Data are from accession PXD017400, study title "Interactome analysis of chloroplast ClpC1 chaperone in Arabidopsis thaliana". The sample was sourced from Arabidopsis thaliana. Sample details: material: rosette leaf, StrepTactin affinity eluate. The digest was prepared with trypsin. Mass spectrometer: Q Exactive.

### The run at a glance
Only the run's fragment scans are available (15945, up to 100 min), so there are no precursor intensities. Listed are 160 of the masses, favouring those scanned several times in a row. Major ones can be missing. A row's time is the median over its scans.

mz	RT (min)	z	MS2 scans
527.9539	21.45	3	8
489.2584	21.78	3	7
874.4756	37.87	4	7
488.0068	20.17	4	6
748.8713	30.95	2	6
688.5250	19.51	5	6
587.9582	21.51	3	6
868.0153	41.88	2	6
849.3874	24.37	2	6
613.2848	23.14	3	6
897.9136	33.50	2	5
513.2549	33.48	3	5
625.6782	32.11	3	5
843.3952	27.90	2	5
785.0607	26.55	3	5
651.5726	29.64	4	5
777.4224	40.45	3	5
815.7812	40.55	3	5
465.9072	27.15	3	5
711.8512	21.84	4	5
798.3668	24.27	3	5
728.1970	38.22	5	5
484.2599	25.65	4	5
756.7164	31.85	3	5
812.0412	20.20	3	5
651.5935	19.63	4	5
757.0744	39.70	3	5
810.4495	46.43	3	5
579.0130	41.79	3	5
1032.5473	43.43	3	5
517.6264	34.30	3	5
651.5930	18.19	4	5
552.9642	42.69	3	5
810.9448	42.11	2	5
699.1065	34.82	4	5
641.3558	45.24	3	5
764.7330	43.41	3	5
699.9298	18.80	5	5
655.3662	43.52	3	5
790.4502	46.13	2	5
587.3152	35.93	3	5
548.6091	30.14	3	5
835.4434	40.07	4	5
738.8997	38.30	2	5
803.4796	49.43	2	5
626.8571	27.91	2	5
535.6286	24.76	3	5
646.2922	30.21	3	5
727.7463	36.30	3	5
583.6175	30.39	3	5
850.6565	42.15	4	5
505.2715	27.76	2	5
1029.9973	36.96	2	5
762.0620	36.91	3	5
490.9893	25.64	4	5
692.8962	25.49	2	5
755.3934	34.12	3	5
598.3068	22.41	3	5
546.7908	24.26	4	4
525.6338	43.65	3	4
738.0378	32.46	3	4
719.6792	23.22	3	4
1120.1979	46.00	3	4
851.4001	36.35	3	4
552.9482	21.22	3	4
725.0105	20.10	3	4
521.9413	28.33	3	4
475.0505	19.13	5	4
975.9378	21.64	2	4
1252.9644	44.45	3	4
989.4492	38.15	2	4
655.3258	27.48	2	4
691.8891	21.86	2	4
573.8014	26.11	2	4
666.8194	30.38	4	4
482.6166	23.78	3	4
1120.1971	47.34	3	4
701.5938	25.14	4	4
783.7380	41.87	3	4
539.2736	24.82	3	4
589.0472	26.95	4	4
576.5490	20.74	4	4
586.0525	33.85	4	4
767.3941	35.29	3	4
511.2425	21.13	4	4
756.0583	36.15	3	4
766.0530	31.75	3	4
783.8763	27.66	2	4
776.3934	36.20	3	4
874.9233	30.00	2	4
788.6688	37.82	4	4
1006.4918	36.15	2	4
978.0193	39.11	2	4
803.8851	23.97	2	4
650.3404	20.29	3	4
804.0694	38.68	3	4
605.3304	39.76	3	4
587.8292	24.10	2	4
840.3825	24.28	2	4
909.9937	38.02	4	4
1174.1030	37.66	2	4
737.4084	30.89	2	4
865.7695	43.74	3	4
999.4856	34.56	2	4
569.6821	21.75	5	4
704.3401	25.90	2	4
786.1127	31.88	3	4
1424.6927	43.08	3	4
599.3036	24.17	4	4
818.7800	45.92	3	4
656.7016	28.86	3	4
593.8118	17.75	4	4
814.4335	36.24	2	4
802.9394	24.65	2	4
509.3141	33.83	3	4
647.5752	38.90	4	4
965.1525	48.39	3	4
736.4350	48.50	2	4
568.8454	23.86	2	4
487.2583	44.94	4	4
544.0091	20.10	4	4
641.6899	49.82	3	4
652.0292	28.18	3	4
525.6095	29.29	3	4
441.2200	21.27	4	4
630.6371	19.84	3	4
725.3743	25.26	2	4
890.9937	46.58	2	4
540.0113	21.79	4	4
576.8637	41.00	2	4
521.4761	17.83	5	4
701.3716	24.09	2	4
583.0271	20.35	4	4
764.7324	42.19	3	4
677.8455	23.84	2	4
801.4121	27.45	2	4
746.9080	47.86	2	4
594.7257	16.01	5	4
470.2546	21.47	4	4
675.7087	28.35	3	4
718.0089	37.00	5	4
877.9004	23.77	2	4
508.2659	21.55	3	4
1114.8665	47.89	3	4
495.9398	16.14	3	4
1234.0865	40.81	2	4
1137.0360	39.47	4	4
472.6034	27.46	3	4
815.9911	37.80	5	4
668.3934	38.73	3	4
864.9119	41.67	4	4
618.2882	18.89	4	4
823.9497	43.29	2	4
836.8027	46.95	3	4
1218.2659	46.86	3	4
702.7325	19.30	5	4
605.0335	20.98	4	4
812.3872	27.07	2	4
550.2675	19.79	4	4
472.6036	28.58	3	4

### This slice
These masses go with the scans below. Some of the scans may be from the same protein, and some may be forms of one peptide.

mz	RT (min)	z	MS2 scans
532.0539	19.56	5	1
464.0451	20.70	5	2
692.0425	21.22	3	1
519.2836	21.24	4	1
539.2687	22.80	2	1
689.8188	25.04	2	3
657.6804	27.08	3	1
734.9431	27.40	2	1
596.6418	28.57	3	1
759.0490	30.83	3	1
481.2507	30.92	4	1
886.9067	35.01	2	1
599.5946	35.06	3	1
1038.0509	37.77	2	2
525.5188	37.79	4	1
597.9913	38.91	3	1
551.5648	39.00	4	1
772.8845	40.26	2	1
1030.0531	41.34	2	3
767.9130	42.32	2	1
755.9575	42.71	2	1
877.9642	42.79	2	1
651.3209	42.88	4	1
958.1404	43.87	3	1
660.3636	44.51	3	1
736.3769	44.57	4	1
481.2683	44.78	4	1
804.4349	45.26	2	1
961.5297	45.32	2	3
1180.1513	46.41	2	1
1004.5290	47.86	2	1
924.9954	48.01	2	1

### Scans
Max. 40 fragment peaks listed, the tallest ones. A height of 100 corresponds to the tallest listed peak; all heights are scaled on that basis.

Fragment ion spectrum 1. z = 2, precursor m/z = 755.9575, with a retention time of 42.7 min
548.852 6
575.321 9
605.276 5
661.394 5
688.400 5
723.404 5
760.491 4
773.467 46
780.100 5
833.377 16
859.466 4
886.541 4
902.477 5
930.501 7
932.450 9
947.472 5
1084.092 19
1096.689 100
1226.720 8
ID: ATIEPIIPIIFQR
Reliability: 90%
Explained peaks:
| m/z | ion |
|---|---|
| 548.852 | y(9)^2 |
| 661.394 | y(11)-NH3^2 |
| 773.467 | y(6) |
| 886.541 | y(7) |
| 1096.689 | y(9) |

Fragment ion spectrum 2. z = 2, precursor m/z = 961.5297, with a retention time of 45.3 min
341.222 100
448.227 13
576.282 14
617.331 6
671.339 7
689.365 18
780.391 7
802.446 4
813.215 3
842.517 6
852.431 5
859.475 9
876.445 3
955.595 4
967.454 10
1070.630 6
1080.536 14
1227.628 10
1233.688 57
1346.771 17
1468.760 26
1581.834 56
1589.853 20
ID: GFKDQIYDIFQLLPPK
Reliability: 99%
Explained peaks:
| m/z | ion |
|---|---|
| 341.222 | y(3) |
| 448.227 | b(4) |
| 576.282 | b(5) |
| 671.339 | b(6)-H2O |
| 689.365 | b(6) |
| 842.517 | y(7) |
| 852.431 | b(7) |
| 859.475 | y(14)^2 |
| 955.595 | y(8) |
| 967.454 | b(8) |
| 1070.630 | y(9) |
| 1080.536 | b(9) |
| 1227.628 | b(10) |
| 1233.688 | y(10) |
| 1346.771 | y(11) |
| 1468.760 | b(12) |
| 1581.834 | b(13) |
| 1589.853 | y(13) |

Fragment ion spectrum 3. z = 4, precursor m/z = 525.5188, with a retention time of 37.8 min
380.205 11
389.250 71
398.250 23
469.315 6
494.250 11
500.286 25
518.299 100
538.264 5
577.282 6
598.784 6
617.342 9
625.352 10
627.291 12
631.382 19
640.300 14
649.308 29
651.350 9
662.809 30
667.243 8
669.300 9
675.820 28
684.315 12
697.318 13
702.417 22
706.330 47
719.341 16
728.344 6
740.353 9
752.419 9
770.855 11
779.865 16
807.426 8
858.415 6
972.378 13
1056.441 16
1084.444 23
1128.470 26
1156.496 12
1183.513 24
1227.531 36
ID: IQVGVFSATM[Oxidation]PPEALEITR with an aluminium ion in place of three protons (+23.958 Da); the site is not settled
Reliability: 40%
Explained peaks:
| m/z | ion |
|---|---|
| 389.250 | y(3) |
| 500.286 | y(4)-H2O |
| 518.299 | y(4) |
| 598.784 | y(10)^2 |
| 631.382 | y(5) |
| 640.300 | y(11)-H2O^2 |
| 649.308 | y(11)^2 |
| 675.820 | y(12)-H2O^2 |
| 702.417 | y(6) |
| 719.341 | y(13)-H2O^2 |
| 728.344 | y(13)^2 |

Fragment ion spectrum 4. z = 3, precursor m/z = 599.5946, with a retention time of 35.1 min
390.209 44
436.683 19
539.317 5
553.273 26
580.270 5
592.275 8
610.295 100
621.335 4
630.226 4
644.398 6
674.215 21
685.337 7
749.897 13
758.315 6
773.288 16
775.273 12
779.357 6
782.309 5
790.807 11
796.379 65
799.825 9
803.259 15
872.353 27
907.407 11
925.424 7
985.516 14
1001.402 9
ID: VVAWYDNEWGYSQR plus an aluminium ion in place of three protons (+23.958 Da), site not determined
Reliability: 90%
Explained peaks:
| m/z | ion |
|---|---|
| 390.209 | y(3) |
| 553.273 | y(4) |
| 592.275 | y(5)-H2O |
| 610.295 | y(5) |
| 758.315 | b(6) |
| 779.357 | y(6)-NH3 |
| 790.807 | y(12)-H2O^2 |
| 796.379 | y(6) |
| 799.825 | y(12)^2 |
| 872.353 | b(7) |
| 907.407 | y(7)-H2O |
| 925.424 | y(7) |
| 1001.402 | b(8) |

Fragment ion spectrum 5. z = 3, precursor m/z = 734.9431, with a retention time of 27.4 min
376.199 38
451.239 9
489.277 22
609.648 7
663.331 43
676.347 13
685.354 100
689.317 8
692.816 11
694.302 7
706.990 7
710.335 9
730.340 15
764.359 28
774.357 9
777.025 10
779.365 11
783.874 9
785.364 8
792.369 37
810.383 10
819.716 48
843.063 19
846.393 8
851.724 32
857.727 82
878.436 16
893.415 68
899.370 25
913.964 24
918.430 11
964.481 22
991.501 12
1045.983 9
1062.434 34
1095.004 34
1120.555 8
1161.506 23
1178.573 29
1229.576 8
ID: unassigned

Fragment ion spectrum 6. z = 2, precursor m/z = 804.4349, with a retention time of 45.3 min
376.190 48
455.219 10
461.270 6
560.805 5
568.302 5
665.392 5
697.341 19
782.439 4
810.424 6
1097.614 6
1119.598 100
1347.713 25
ID: FIDIPEEVLEIYK
Reliability: 90%
Explained peaks:
| m/z | ion |
|---|---|
| 376.190 | b(3) |
| 568.302 | b(5)-H2O |
| 665.392 | y(5) |
| 697.341 | int. PEEVLE |
| 1119.598 | y(9) |
| 1347.713 | y(11) |

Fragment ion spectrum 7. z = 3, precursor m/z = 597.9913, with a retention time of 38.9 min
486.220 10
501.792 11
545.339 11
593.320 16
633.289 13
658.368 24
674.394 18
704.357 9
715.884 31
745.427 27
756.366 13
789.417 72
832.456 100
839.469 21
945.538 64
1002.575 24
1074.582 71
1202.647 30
ID: TLFDLQEISAEIREK
Reliability: 99%
Explained peaks:
| m/z | ion |
|---|---|
| 486.220 | int. DLQE |
| 545.339 | y(4) |
| 593.320 | y(10)-NH3^2 |
| 658.368 | y(11)^2 |
| 674.394 | y(5) |
| 715.884 | y(12)^2 |
| 745.427 | y(6) |
| 789.417 | y(13)^2 |
| 832.456 | y(7) |
| 945.538 | y(8) |
| 1074.582 | y(9) |
| 1202.647 | y(10) |

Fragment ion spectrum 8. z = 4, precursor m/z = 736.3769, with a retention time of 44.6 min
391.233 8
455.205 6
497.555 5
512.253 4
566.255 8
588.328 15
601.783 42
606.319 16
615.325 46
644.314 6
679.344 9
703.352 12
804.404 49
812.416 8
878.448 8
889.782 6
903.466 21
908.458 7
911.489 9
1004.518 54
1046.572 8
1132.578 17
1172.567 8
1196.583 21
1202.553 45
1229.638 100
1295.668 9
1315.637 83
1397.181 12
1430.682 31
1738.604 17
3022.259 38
ID: GIDLPETTHIFNFDLPQTVTDYLHR
Reliability: 90%
Explained peaks:
| m/z | ion |
|---|---|
| 566.255 | int. PETTH |
| 588.328 | y(4) |
| 606.319 | y(10)-H2O^2 |
| 615.325 | y(10)^2 |
| 679.344 | int. PETTHI |
| 703.352 | y(5) |
| 804.404 | y(6) |
| 903.466 | y(7) |
| 1004.518 | y(8) |
| 1132.578 | y(9) |
| 1229.638 | y(10) |

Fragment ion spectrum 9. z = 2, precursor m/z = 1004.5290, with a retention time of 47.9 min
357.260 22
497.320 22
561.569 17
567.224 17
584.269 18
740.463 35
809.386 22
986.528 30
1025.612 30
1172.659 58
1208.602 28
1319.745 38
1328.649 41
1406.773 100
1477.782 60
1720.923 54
ID: SSIGGEASFFDAVAAQIIPK
Reliability: 90%
Explained peaks:
| m/z | ion |
|---|---|
| 584.269 | b(7)-H2O |
| 740.463 | y(7) |
| 1025.612 | y(10) |
| 1172.659 | y(11) |
| 1319.745 | y(12) |
| 1406.773 | y(13) |
| 1477.782 | y(14) |
| 1720.923 | y(17) |

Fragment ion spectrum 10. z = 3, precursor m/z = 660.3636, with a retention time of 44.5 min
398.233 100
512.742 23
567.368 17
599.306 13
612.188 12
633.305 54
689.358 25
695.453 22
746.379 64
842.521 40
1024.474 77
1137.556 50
ID: GFK[Carbamidomethyl]DQIYDIFQLLPPK
Reliability: 15%
Other contenders: [Carbamidomethyl]-GFKDQIYDIFQLLPPK (15%); GFKD[Carbamidomethyl]QIYDIFQLLPPK (5%)
Explained peaks for the first candidate:
| m/z | ion |
|---|---|
| 512.742 | b(8)^2 |
| 633.305 | b(5) |
| 695.453 | y(6) |
| 746.379 | b(6) |
| 842.521 | y(7) |
| 1024.474 | b(8) |
| 1137.556 | b(9) |

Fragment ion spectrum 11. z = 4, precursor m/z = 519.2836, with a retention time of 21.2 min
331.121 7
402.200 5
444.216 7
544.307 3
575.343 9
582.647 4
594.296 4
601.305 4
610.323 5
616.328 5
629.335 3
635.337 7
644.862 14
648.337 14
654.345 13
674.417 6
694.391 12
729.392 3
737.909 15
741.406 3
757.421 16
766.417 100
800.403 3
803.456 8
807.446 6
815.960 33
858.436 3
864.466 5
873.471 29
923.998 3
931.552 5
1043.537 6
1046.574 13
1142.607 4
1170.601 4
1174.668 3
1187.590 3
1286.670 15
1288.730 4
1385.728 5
ID: LGGTDVGSVNKDKEVTEVVK
Reliability: 99%
Explained peaks:
| m/z | ion |
|---|---|
| 444.216 | b(5) |
| 544.307 | y(15)^3 |
| 575.343 | y(5) |
| 582.647 | y(16)^3 |
| 610.323 | b(18)^3 |
| 616.328 | y(17)^3 |
| 635.337 | y(18)^3 |
| 644.862 | y(11)^2 |
| 654.345 | y(19)^3 |
| 674.417 | y(6) |
| 694.391 | y(12)^2 |
| 729.392 | y(13)-NH3^2 |
| 737.909 | y(13)^2 |
| 757.421 | y(14)-H2O^2 |
| 766.417 | y(14)^2 |
| 803.456 | y(7) |
| 807.446 | y(15)-NH3^2 |
| 815.960 | y(15)^2 |
| 864.466 | y(16)-H2O^2 |
| 873.471 | y(16)^2 |
| 923.998 | y(17)^2 |
| 931.552 | y(8) |
| 1046.574 | y(9) |
| 1174.668 | y(10) |
| 1288.730 | y(11) |

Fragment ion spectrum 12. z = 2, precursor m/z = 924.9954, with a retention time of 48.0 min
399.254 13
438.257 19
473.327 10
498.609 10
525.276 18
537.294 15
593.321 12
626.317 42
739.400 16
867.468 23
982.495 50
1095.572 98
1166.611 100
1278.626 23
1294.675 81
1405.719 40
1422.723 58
ID: EIALQQALDQITSSFGK
Reliability: 99%
Explained peaks:
| m/z | ion |
|---|---|
| 525.276 | y(5) |
| 537.294 | b(5)-H2O |
| 626.317 | y(6) |
| 739.400 | y(7) |
| 867.468 | y(8) |
| 982.495 | y(9) |
| 1095.572 | y(10) |
| 1166.611 | y(11) |
| 1294.675 | y(12) |
| 1405.719 | y(13)-NH3 |
| 1422.723 | y(13) |

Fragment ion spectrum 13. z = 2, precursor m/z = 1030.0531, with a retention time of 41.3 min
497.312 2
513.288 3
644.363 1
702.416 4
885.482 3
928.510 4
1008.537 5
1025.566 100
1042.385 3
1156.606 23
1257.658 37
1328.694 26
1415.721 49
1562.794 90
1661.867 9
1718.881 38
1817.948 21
ID: IQVGVFSATMPPEALEITR
Reliability: 99%
Explained peaks:
| m/z | ion |
|---|---|
| 497.312 | b(5) |
| 513.288 | y(9)^2 |
| 702.416 | y(6) |
| 885.482 | b(9)-H2O |
| 928.510 | y(8) |
| 1008.537 | y(9)-NH3 |
| 1025.566 | y(9) |
| 1156.606 | y(10) |
| 1257.658 | y(11) |
| 1328.694 | y(12) |
| 1415.721 | y(13) |
| 1562.794 | y(14) |
| 1661.867 | y(15) |
| 1718.881 | y(16) |
| 1817.948 | y(17) |

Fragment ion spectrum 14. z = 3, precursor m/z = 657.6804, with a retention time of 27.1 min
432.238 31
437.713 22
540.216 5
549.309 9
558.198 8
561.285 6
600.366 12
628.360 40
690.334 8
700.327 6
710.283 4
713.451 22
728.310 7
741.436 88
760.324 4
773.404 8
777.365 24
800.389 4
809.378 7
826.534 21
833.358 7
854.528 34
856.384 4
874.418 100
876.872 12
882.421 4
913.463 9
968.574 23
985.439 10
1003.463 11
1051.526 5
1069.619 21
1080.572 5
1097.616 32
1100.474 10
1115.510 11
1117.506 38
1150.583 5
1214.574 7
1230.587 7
ID: RFQPVLINEPSEEDAVK
Reliability: 99%
Explained peaks:
| m/z | ion |
|---|---|
| 432.238 | b(3) |
| 437.713 | y(8)^2 |
| 549.309 | b(9)^2 |
| 561.285 | y(5) |
| 600.366 | a(5) |
| 628.360 | b(5) |
| 690.334 | y(6) |
| 713.451 | a(6) |
| 741.436 | b(6) |
| 777.365 | y(7) |
| 826.534 | a(7) |
| 854.528 | b(7) |
| 874.418 | y(8) |
| 968.574 | b(8) |
| 1003.463 | y(9) |
| 1069.619 | a(9) |
| 1097.616 | b(9) |
| 1100.474 | y(10)-NH3 |
| 1117.506 | y(10) |
| 1230.587 | y(11) |

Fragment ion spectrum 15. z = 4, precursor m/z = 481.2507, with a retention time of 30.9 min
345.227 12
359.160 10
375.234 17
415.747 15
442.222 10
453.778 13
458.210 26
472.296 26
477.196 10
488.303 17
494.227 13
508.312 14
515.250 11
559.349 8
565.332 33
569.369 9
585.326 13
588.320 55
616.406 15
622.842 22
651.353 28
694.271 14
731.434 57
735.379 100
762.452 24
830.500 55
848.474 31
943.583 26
ID: VKDDYGDGELVDKILDK
Reliability: 99%
Explained peaks:
| m/z | ion |
|---|---|
| 359.160 | int. KDD |
| 472.296 | y(8)^2 |
| 488.303 | y(4) |
| 565.332 | y(10)^2 |
| 616.406 | y(5) |
| 622.842 | y(11)^2 |
| 651.353 | y(12)^2 |
| 731.434 | y(6) |
| 830.500 | y(7) |
| 943.583 | y(8) |

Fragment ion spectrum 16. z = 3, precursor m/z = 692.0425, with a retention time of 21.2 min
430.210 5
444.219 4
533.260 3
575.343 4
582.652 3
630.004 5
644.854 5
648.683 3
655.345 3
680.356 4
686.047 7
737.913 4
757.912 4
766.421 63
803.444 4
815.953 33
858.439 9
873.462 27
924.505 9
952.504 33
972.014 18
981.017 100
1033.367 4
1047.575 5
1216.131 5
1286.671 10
Same neutral mass as scan 11, at another charge and at about the same time. The peaks in common include scan 11's y(5), y(7), y(11)^2, y(13)^2, y(14)^2, y(15)^2 and y(16)^2.
ID: LGGTDVGSVNKDKEVTEVVK
Reliability: 90%
Explained peaks:
| m/z | ion |
|---|---|
| 575.343 | y(5) |
| 644.854 | y(11)^2 |
| 686.047 | p-H2O^3 |
| 737.913 | y(13)^2 |
| 757.912 | y(14)-NH3^2 |
| 766.421 | y(14)^2 |
| 803.444 | y(7) |
| 815.953 | y(15)^2 |
| 873.462 | y(16)^2 |
| 952.504 | y(18)^2 |
| 972.014 | y(19)-H2O^2 |
| 981.017 | y(19)^2 |

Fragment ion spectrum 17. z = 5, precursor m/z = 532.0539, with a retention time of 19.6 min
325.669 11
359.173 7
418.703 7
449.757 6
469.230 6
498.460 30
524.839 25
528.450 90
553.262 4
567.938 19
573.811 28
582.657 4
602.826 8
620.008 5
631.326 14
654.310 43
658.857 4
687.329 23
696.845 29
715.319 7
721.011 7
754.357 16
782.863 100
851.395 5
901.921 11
ID: SRDHTVSATHGDMDQNTRDIIMR
Reliability: 99%
Explained peaks:
| m/z | ion |
|---|---|
| 359.173 | b(3) |
| 418.703 | b(8)-H2O^2 |
| 469.230 | b(9)-H2O^2 |
| 528.450 | p-H2O^5 |
| 567.938 | y(14)^3 |
| 573.811 | y(9)^2 |
| 631.326 | y(10)^2 |
| 654.310 | y(17)^3 |
| 687.329 | y(18)^3 |
| 696.845 | y(11)^2 |
| 721.011 | y(19)^3 |
| 754.357 | y(12)^2 |
| 782.863 | y(13)^2 |
| 851.395 | y(14)^2 |
| 901.921 | y(15)^2 |

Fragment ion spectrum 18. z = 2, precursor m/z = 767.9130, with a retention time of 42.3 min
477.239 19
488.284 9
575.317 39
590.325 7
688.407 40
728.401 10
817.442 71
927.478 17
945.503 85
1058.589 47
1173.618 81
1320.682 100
Compared with scan 7, this peptide measures about 257.14 Da lighter. Moved by the same mass: scan 7's y(6) to 488.284 (y(4) here), y(7) to 575.317 (y(5) here), y(8) to 688.407 (y(6) here), y(9) to 817.442 (y(7) here), y(10) to 945.503 (y(8) here).
ID: TLFDLQEISAEIR
Reliability: 99%
Explained peaks:
| m/z | ion |
|---|---|
| 477.239 | b(4) |
| 488.284 | y(4) |
| 575.317 | y(5) |
| 590.325 | b(5) |
| 688.407 | y(6) |
| 817.442 | y(7) |
| 945.503 | y(8) |
| 1058.589 | y(9) |
| 1173.618 | y(10) |
| 1320.682 | y(11) |

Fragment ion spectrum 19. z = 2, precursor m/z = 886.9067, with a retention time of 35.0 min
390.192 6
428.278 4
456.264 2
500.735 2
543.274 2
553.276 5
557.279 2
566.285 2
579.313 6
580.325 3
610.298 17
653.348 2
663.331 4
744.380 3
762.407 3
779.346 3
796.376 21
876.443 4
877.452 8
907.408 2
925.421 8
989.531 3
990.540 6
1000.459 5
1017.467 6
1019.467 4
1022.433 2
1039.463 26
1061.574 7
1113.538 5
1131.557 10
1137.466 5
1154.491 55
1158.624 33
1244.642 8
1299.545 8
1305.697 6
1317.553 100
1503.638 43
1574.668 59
Compared with scan 4, the neutral mass is about 23.96 Da lighter. Shared peaks include scan 4's y(4), y(5), y(6) and y(7).
ID: VVAWYDNEWGYSQR
Reliability: 99%
Explained peaks:
| m/z | ion |
|---|---|
| 456.264 | b(4) |
| 553.276 | y(4) |
| 610.298 | y(5) |
| 779.346 | y(6)-NH3 |
| 796.376 | y(6) |
| 907.408 | y(7)-H2O |
| 925.421 | y(7) |
| 1022.433 | y(8)-NH3 |
| 1039.463 | y(8) |
| 1137.466 | y(9)-NH3 |
| 1154.491 | y(9) |
| 1299.545 | y(10)-H2O |
| 1317.553 | y(10) |
| 1503.638 | y(11) |
| 1574.668 | y(12) |

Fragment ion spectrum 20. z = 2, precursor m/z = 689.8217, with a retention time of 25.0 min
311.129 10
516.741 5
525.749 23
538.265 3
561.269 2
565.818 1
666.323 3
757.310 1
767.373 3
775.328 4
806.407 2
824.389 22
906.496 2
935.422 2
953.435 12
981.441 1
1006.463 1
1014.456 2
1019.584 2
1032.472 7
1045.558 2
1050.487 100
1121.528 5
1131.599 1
ID: [Acetyl]-AGSAPEGTQFDTR
Reliability: 99%
Explained peaks:
| m/z | ion |
|---|---|
| 516.741 | y(9)-H2O^2 |
| 525.749 | y(9)^2 |
| 538.265 | y(4) |
| 561.269 | y(10)^2 |
| 666.323 | y(5) |
| 767.373 | y(6) |
| 824.389 | y(7) |
| 935.422 | y(8)-H2O |
| 953.435 | y(8) |
| 1032.472 | y(9)-H2O |
| 1050.487 | y(9) |
| 1121.528 | y(10) |

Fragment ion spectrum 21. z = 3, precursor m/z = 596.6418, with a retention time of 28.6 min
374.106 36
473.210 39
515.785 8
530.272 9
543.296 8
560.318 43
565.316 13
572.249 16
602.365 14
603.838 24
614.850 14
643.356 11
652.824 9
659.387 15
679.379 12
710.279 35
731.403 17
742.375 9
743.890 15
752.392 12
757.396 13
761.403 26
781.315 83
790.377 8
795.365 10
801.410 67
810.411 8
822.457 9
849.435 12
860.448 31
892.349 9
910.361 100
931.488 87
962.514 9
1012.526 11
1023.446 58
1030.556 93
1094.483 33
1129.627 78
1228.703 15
ID: SVDEEVVVAEEGIREK
Reliability: 99%
Explained peaks:
| m/z | ion |
|---|---|
| 515.785 | y(9)^2 |
| 565.316 | y(10)^2 |
| 602.365 | y(5) |
| 614.850 | y(11)^2 |
| 679.379 | y(12)^2 |
| 731.403 | y(6) |
| 743.890 | y(13)^2 |
| 801.410 | y(14)^2 |
| 860.448 | y(7) |
| 931.488 | y(8) |
| 1030.556 | y(9) |
| 1129.627 | y(10) |
| 1228.703 | y(11) |

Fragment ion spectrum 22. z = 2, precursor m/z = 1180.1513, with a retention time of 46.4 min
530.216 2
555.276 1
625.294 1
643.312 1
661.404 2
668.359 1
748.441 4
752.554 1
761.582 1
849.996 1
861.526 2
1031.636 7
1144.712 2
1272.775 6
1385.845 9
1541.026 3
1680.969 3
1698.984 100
ID: STSASGGLPSELQLGLLSPLYLR
Reliability: 90%
Explained peaks:
| m/z | ion |
|---|---|
| 530.216 | b(7)-H2O |
| 555.276 | int. PSELQ |
| 643.312 | b(8)-H2O |
| 661.404 | y(5) |
| 668.359 | int. PSELQL |
| 748.441 | y(6) |
| 849.996 | y(15)^2 |
| 861.526 | y(7) |
| 1031.636 | y(9) |
| 1144.712 | y(10) |
| 1272.775 | y(11) |
| 1385.845 | y(12) |
| 1680.969 | y(15)-H2O |
| 1698.984 | y(15) |

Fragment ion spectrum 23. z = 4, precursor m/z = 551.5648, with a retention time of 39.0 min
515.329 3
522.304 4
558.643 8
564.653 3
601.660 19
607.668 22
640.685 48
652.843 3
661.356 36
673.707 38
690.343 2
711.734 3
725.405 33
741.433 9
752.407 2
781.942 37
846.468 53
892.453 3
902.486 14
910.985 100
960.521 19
ID: ALVVEELKNYFRPELLNR
Reliability: 99%
Explained peaks:
| m/z | ion |
|---|---|
| 515.329 | y(4) |
| 564.653 | y(13)^3 |
| 607.668 | y(14)^3 |
| 640.685 | y(15)^3 |
| 652.843 | y(10)-NH3^2 |
| 661.356 | y(10)^2 |
| 673.707 | y(16)^3 |
| 725.405 | y(11)^2 |
| 741.433 | y(6) |
| 781.942 | y(12)^2 |
| 846.468 | y(13)^2 |
| 902.486 | y(14)-NH3^2 |
| 910.985 | y(14)^2 |
| 960.521 | y(15)^2 |

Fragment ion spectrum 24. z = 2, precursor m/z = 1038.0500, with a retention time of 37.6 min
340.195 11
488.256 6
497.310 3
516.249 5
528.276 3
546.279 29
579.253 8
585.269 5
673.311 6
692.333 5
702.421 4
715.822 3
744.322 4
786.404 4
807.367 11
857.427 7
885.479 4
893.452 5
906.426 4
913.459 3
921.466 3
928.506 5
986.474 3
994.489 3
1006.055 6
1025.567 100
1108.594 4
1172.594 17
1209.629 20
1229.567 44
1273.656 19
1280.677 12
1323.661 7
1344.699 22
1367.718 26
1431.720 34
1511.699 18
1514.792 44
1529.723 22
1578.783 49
Compared with scan 13, this peptide measures about 15.99 Da heavier. Recurring here: that scan's b(5), y(6), y(8) and y(9). Moved by the same mass: scan 13's y(10) to 1172.594, y(11) to 1273.656, y(12) to 1344.699, y(13) to 1431.720, y(14) to 1578.783.
ID: IQVGVFSATM[Oxidation]PPEALEITR
Reliability: 90%
Explained peaks:
| m/z | ion |
|---|---|
| 497.310 | b(5) |
| 702.421 | y(6) |
| 885.479 | b(9)-H2O |
| 928.506 | y(8) |
| 1006.055 | p-CH4SO^2 |
| 1025.567 | y(9) |
| 1172.594 | y(10) |
| 1273.656 | y(11) |
| 1344.699 | y(12) |
| 1367.718 | y(13)-CH4SO |
| 1431.720 | y(13) |
| 1514.792 | y(14)-CH4SO |
| 1578.783 | y(14) |

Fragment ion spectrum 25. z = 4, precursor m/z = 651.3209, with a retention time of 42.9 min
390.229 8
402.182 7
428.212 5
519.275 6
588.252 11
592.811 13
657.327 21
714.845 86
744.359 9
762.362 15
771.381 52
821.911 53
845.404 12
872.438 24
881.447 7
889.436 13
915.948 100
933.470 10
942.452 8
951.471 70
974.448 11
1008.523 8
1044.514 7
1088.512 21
ID: GELQC[Carbamidomethyl]IASTTLDEFRSQFEKDK
Reliability: 99%
Explained peaks:
| m/z | ion |
|---|---|
| 390.229 | y(3) |
| 402.182 | int. LQC[Carbamidomethyl] |
| 428.212 | b(4) |
| 519.275 | y(4) |
| 588.252 | b(5) |
| 592.811 | y(9)^2 |
| 657.327 | y(10)^2 |
| 714.845 | y(11)^2 |
| 771.381 | y(12)^2 |
| 821.911 | y(13)^2 |
| 872.438 | y(14)^2 |
| 881.447 | y(7) |
| 915.948 | y(15)^2 |
| 942.452 | b(9)-H2O |
| 951.471 | y(16)^2 |

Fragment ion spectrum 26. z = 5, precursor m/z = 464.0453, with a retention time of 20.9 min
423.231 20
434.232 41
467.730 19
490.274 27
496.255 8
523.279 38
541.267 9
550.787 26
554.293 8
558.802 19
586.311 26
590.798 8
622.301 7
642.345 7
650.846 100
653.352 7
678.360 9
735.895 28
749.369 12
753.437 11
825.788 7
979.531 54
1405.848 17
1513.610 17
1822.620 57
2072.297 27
ID: VSHVYYPGLPSHPEHELAKR
Reliability: 90%
Explained peaks:
| m/z | ion |
|---|---|
| 423.231 | b(4) |
| 434.232 | y(11)^3 |
| 490.274 | y(8)^2 |
| 523.279 | y(14)^3 |
| 558.802 | y(9)^2 |
| 650.846 | y(11)^2 |
| 735.895 | y(13)^2 |
| 749.369 | b(6) |
| 753.437 | y(6) |
| 979.531 | y(8) |

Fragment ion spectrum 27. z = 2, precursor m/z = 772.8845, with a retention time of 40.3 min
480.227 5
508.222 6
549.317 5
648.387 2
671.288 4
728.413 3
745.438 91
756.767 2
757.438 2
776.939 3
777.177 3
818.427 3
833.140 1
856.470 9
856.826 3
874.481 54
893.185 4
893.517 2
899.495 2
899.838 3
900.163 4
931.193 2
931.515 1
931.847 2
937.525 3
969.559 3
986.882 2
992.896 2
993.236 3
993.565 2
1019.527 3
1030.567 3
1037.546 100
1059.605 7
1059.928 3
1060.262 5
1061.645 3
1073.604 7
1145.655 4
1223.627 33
ID: SSFWYEPVFQVR
Reliability: 99%
Explained peaks:
| m/z | ion |
|---|---|
| 480.227 | a(4) |
| 508.222 | b(4) |
| 549.317 | y(4) |
| 648.387 | y(5) |
| 671.288 | b(5) |
| 728.413 | y(6)-NH3 |
| 745.438 | y(6) |
| 856.470 | y(7)-H2O |
| 874.481 | y(7) |
| 1019.527 | y(8)-H2O |
| 1037.546 | y(8) |
| 1223.627 | y(9) |

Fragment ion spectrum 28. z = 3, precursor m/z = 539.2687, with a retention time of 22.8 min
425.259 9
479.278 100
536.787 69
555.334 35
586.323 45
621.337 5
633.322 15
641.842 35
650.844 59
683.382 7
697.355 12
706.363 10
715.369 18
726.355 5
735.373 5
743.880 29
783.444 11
ID: EGEEVDYRNVLHR
Reliability: 99%
Explained peaks:
| m/z | ion |
|---|---|
| 425.259 | y(3) |
| 479.278 | y(7)^2 |
| 536.787 | y(8)^2 |
| 586.323 | y(9)^2 |
| 641.842 | y(10)-H2O^2 |
| 650.844 | y(10)^2 |
| 706.363 | y(11)-H2O^2 |
| 715.369 | y(11)^2 |
| 735.373 | y(12)-NH3^2 |
| 743.880 | y(12)^2 |

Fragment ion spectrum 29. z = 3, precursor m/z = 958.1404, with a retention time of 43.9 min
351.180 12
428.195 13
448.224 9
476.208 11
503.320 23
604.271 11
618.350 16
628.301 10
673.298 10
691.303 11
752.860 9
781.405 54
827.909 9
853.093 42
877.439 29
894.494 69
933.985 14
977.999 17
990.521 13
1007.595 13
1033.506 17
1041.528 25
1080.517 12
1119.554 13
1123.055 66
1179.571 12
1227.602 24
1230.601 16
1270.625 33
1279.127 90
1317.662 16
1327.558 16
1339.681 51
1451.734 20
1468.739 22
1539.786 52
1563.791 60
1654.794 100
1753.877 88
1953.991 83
ID: LSDPSQYQSIVDAEW[Dioxidation]NIIYDKLDK
Reliability: 85%
Explained peaks:
| m/z | ion |
|---|---|
| 503.320 | y(4) |
| 618.350 | y(5) |
| 628.301 | b(6) |
| 691.303 | int. PSQYQS |
| 781.405 | y(6) |
| 827.909 | y(13)^2 |
| 853.093 | y(21)^3 |
| 877.439 | y(14)^2 |
| 894.494 | y(7) |
| 933.985 | y(15)^2 |
| 1007.595 | y(8) |
| 1041.528 | y(17)^2 |
| 1119.554 | b(10) |
| 1123.055 | y(18)^2 |
| 1230.601 | y(20)^2 |
| 1270.625 | y(21)-NH3^2 |
| 1279.127 | y(21)^2 |
| 1339.681 | y(10) |
| 1451.734 | y(11)-NH3 |
| 1468.739 | y(11) |
| 1539.786 | y(12) |
| 1654.794 | y(13) |
| 1753.877 | y(14) |
| 1953.991 | y(16) |

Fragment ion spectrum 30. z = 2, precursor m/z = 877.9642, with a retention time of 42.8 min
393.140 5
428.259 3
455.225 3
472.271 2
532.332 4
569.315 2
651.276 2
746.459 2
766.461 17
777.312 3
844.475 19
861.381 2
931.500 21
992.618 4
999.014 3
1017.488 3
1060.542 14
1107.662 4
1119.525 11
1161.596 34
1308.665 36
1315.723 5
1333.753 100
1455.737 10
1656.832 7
ID: VSLFFTESPTNPFLR
Reliability: 99%
Explained peaks:
| m/z | ion |
|---|---|
| 532.332 | y(4) |
| 844.475 | y(7) |
| 931.500 | y(8) |
| 1060.542 | y(9) |
| 1161.596 | y(10) |
| 1308.665 | y(11) |
| 1455.737 | y(12) |

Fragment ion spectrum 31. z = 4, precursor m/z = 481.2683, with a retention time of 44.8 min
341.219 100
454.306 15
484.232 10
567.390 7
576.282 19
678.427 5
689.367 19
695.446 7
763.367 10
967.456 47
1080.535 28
Same neutral mass as scan 2, at another charge. Shared peaks include that scan's b(5), b(6), b(8), b(9) and y(3).
ID: GFKDQIYDIFQLLPPK
Reliability: 99%
Explained peaks:
| m/z | ion |
|---|---|
| 341.219 | y(3) |
| 454.306 | y(4) |
| 484.232 | b(8)^2 |
| 567.390 | y(5) |
| 576.282 | b(5) |
| 678.427 | y(6)-NH3 |
| 689.367 | b(6) |
| 695.446 | y(6) |
| 967.456 | b(8) |
| 1080.535 | b(9) |

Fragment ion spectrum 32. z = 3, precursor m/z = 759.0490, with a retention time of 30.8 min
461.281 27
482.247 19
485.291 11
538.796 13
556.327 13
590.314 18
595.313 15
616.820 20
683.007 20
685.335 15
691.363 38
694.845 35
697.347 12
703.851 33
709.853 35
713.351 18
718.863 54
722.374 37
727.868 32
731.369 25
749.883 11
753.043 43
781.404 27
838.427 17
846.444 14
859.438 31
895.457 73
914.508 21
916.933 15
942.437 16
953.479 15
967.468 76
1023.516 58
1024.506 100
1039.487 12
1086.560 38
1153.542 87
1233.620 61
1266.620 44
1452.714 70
ID: EVITDHKWLEEGFTESVQK
Reliability: 99%
Explained peaks:
| m/z | ion |
|---|---|
| 461.281 | y(4) |
| 590.314 | y(5) |
| 683.007 | y(17)^3 |
| 691.363 | y(6) |
| 753.043 | p-H2O^3 |
| 838.427 | y(7) |
| 859.438 | y(14)^2 |
| 895.457 | y(8) |
| 916.933 | y(15)^2 |
| 942.437 | b(16)-H2O^2 |
| 967.468 | y(16)^2 |
| 1024.506 | y(9) |
| 1153.542 | y(10) |
| 1233.620 | b(10)-H2O |
| 1266.620 | y(11) |
| 1452.714 | y(12) |

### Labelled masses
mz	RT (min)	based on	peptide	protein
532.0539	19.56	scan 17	SRDHTVSATHGDMDQNTRDIIMR	TIF4A-2 (or a close relative)
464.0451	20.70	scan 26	VSHVYYPGLPSHPEHELAKR	CGS1
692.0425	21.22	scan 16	LGGTDVGSVNKDKEVTEVVK	At2g21860/F7D8.18 (Q9SJ13)
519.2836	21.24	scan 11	LGGTDVGSVNKDKEVTEVVK	At2g21860/F7D8.18 (Q9SJ13)
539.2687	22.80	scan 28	EGEEVDYRNVLHR	ISPG
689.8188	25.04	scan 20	[Acetyl]-AGSAPEGTQFDTR	TIF4A-2
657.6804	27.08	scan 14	RFQPVLINEPSEEDAVK	CLPD
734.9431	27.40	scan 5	unknown	-
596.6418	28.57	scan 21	SVDEEVVVAEEGIREK	CGS1
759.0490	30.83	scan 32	EVITDHKWLEEGFTESVQK	At5g58330
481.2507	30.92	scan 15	VKDDYGDGELVDKILDK	PGD3
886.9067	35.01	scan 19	VVAWYDNEWGYSQR	GAPB
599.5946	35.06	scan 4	VVAWYDNEWGYSQR with an aluminium ion in place of three protons (+23.958 Da); the site is not settled	GAPB
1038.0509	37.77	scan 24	IQVGVFSATM[Oxidation]PPEALEITR	TIF4A-2 (or a close relative)
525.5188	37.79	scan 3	IQVGVFSATM[Oxidation]PPEALEITR with an aluminium ion in place of three protons (+23.958 Da) (unlocalised) (only a guess)	TIF4A-2 (or a close relative), if the peptide is right
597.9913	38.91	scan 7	TLFDLQEISAEIREK	ISPG
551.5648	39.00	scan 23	ALVVEELKNYFRPELLNR	CLPD
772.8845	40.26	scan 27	SSFWYEPVFQVR	At2g21860/F7D8.18 (Q9SJ13)
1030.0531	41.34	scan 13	IQVGVFSATMPPEALEITR	TIF4A-2 (or a close relative)
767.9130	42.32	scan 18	TLFDLQEISAEIR	ISPG
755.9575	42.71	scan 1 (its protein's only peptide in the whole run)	ATIEPIIPIIFQR	KIN13A (rests on one peptide)
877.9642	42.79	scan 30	VSLFFTESPTNPFLR	CGS1 (or a close relative)
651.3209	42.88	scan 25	GELQC[Carbamidomethyl]IASTTLDEFRSQFEKDK	CLPD
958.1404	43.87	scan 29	LSDPSQYQSIVDAEW[Dioxidation]NIIYDKLDK	CCT7
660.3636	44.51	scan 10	GFK[Carbamidomethyl]DQIYDIFQLLPPK (only a guess)	TIF4A-2 (or a close relative), if the peptide is right
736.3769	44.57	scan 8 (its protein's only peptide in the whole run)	GIDLPETTHIFNFDLPQTVTDYLHR	RH58 (rests on one peptide)
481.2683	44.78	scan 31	GFKDQIYDIFQLLPPK	TIF4A-2 (or a close relative)
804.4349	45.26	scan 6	FIDIPEEVLEIYK	tryptophan synthase (A0A178UFQ0)
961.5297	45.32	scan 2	GFKDQIYDIFQLLPPK	TIF4A-2 (or a close relative)
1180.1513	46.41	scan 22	STSASGGLPSELQLGLLSPLYLR	At5g05200
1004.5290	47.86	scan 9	SSIGGEASFFDAVAAQIIPK	GAPB
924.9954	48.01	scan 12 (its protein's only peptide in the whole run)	EIALQQALDQITSSFGK	At2g19490 (rests on one peptide)

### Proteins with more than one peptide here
- Scans 2, 13, 17, 20, 24 and 31: 4 peptides of Eukaryotic initiation factor 4A-2 (TIF4A-2, P41377). These scans cover residues 2-14, 197-231 and 300-322 of its 412 residues. 3 of the peptides could also come from a close relative. Scans 3 and 10 may belong here too.
- Scans 4, 9 and 19: 2 peptides of Glyceraldehyde-3-phosphate dehydrogenase GAPB, chloroplastic (GAPB, P25857). These scans cover residues 47-66 and 393-406 of its 447 residues.
- Scans 7, 18 and 28: 3 peptides of 4-hydroxy-3-methylbut-2-en-1-yl diphosphate synthase (ferredoxin), chloroplastic (ISPG, F4K0E8). These scans cover residues 398-410 and 650-664 of its 741 residues.
- Scans 11, 16 and 27: 2 peptides of At2g21860/F7D8.18 (At2g21860, Q9SJ13). These scans cover residues 176-195 and 372-383 of its 522 residues.
- Scans 14, 23 and 25: 3 peptides of Chaperone protein ClpD, chloroplastic (CLPD, P42762). These scans cover residues 420-441, 446-462 and 810-827 of its 945 residues.
- Scans 21, 26 and 30: 3 peptides of Cystathionine gamma-synthase 1, chloroplastic (CGS1, P55217). These scans cover residues 143-158, 319-333 and 452-471 of its 563 residues. 1 of the peptides could also come from a close relative.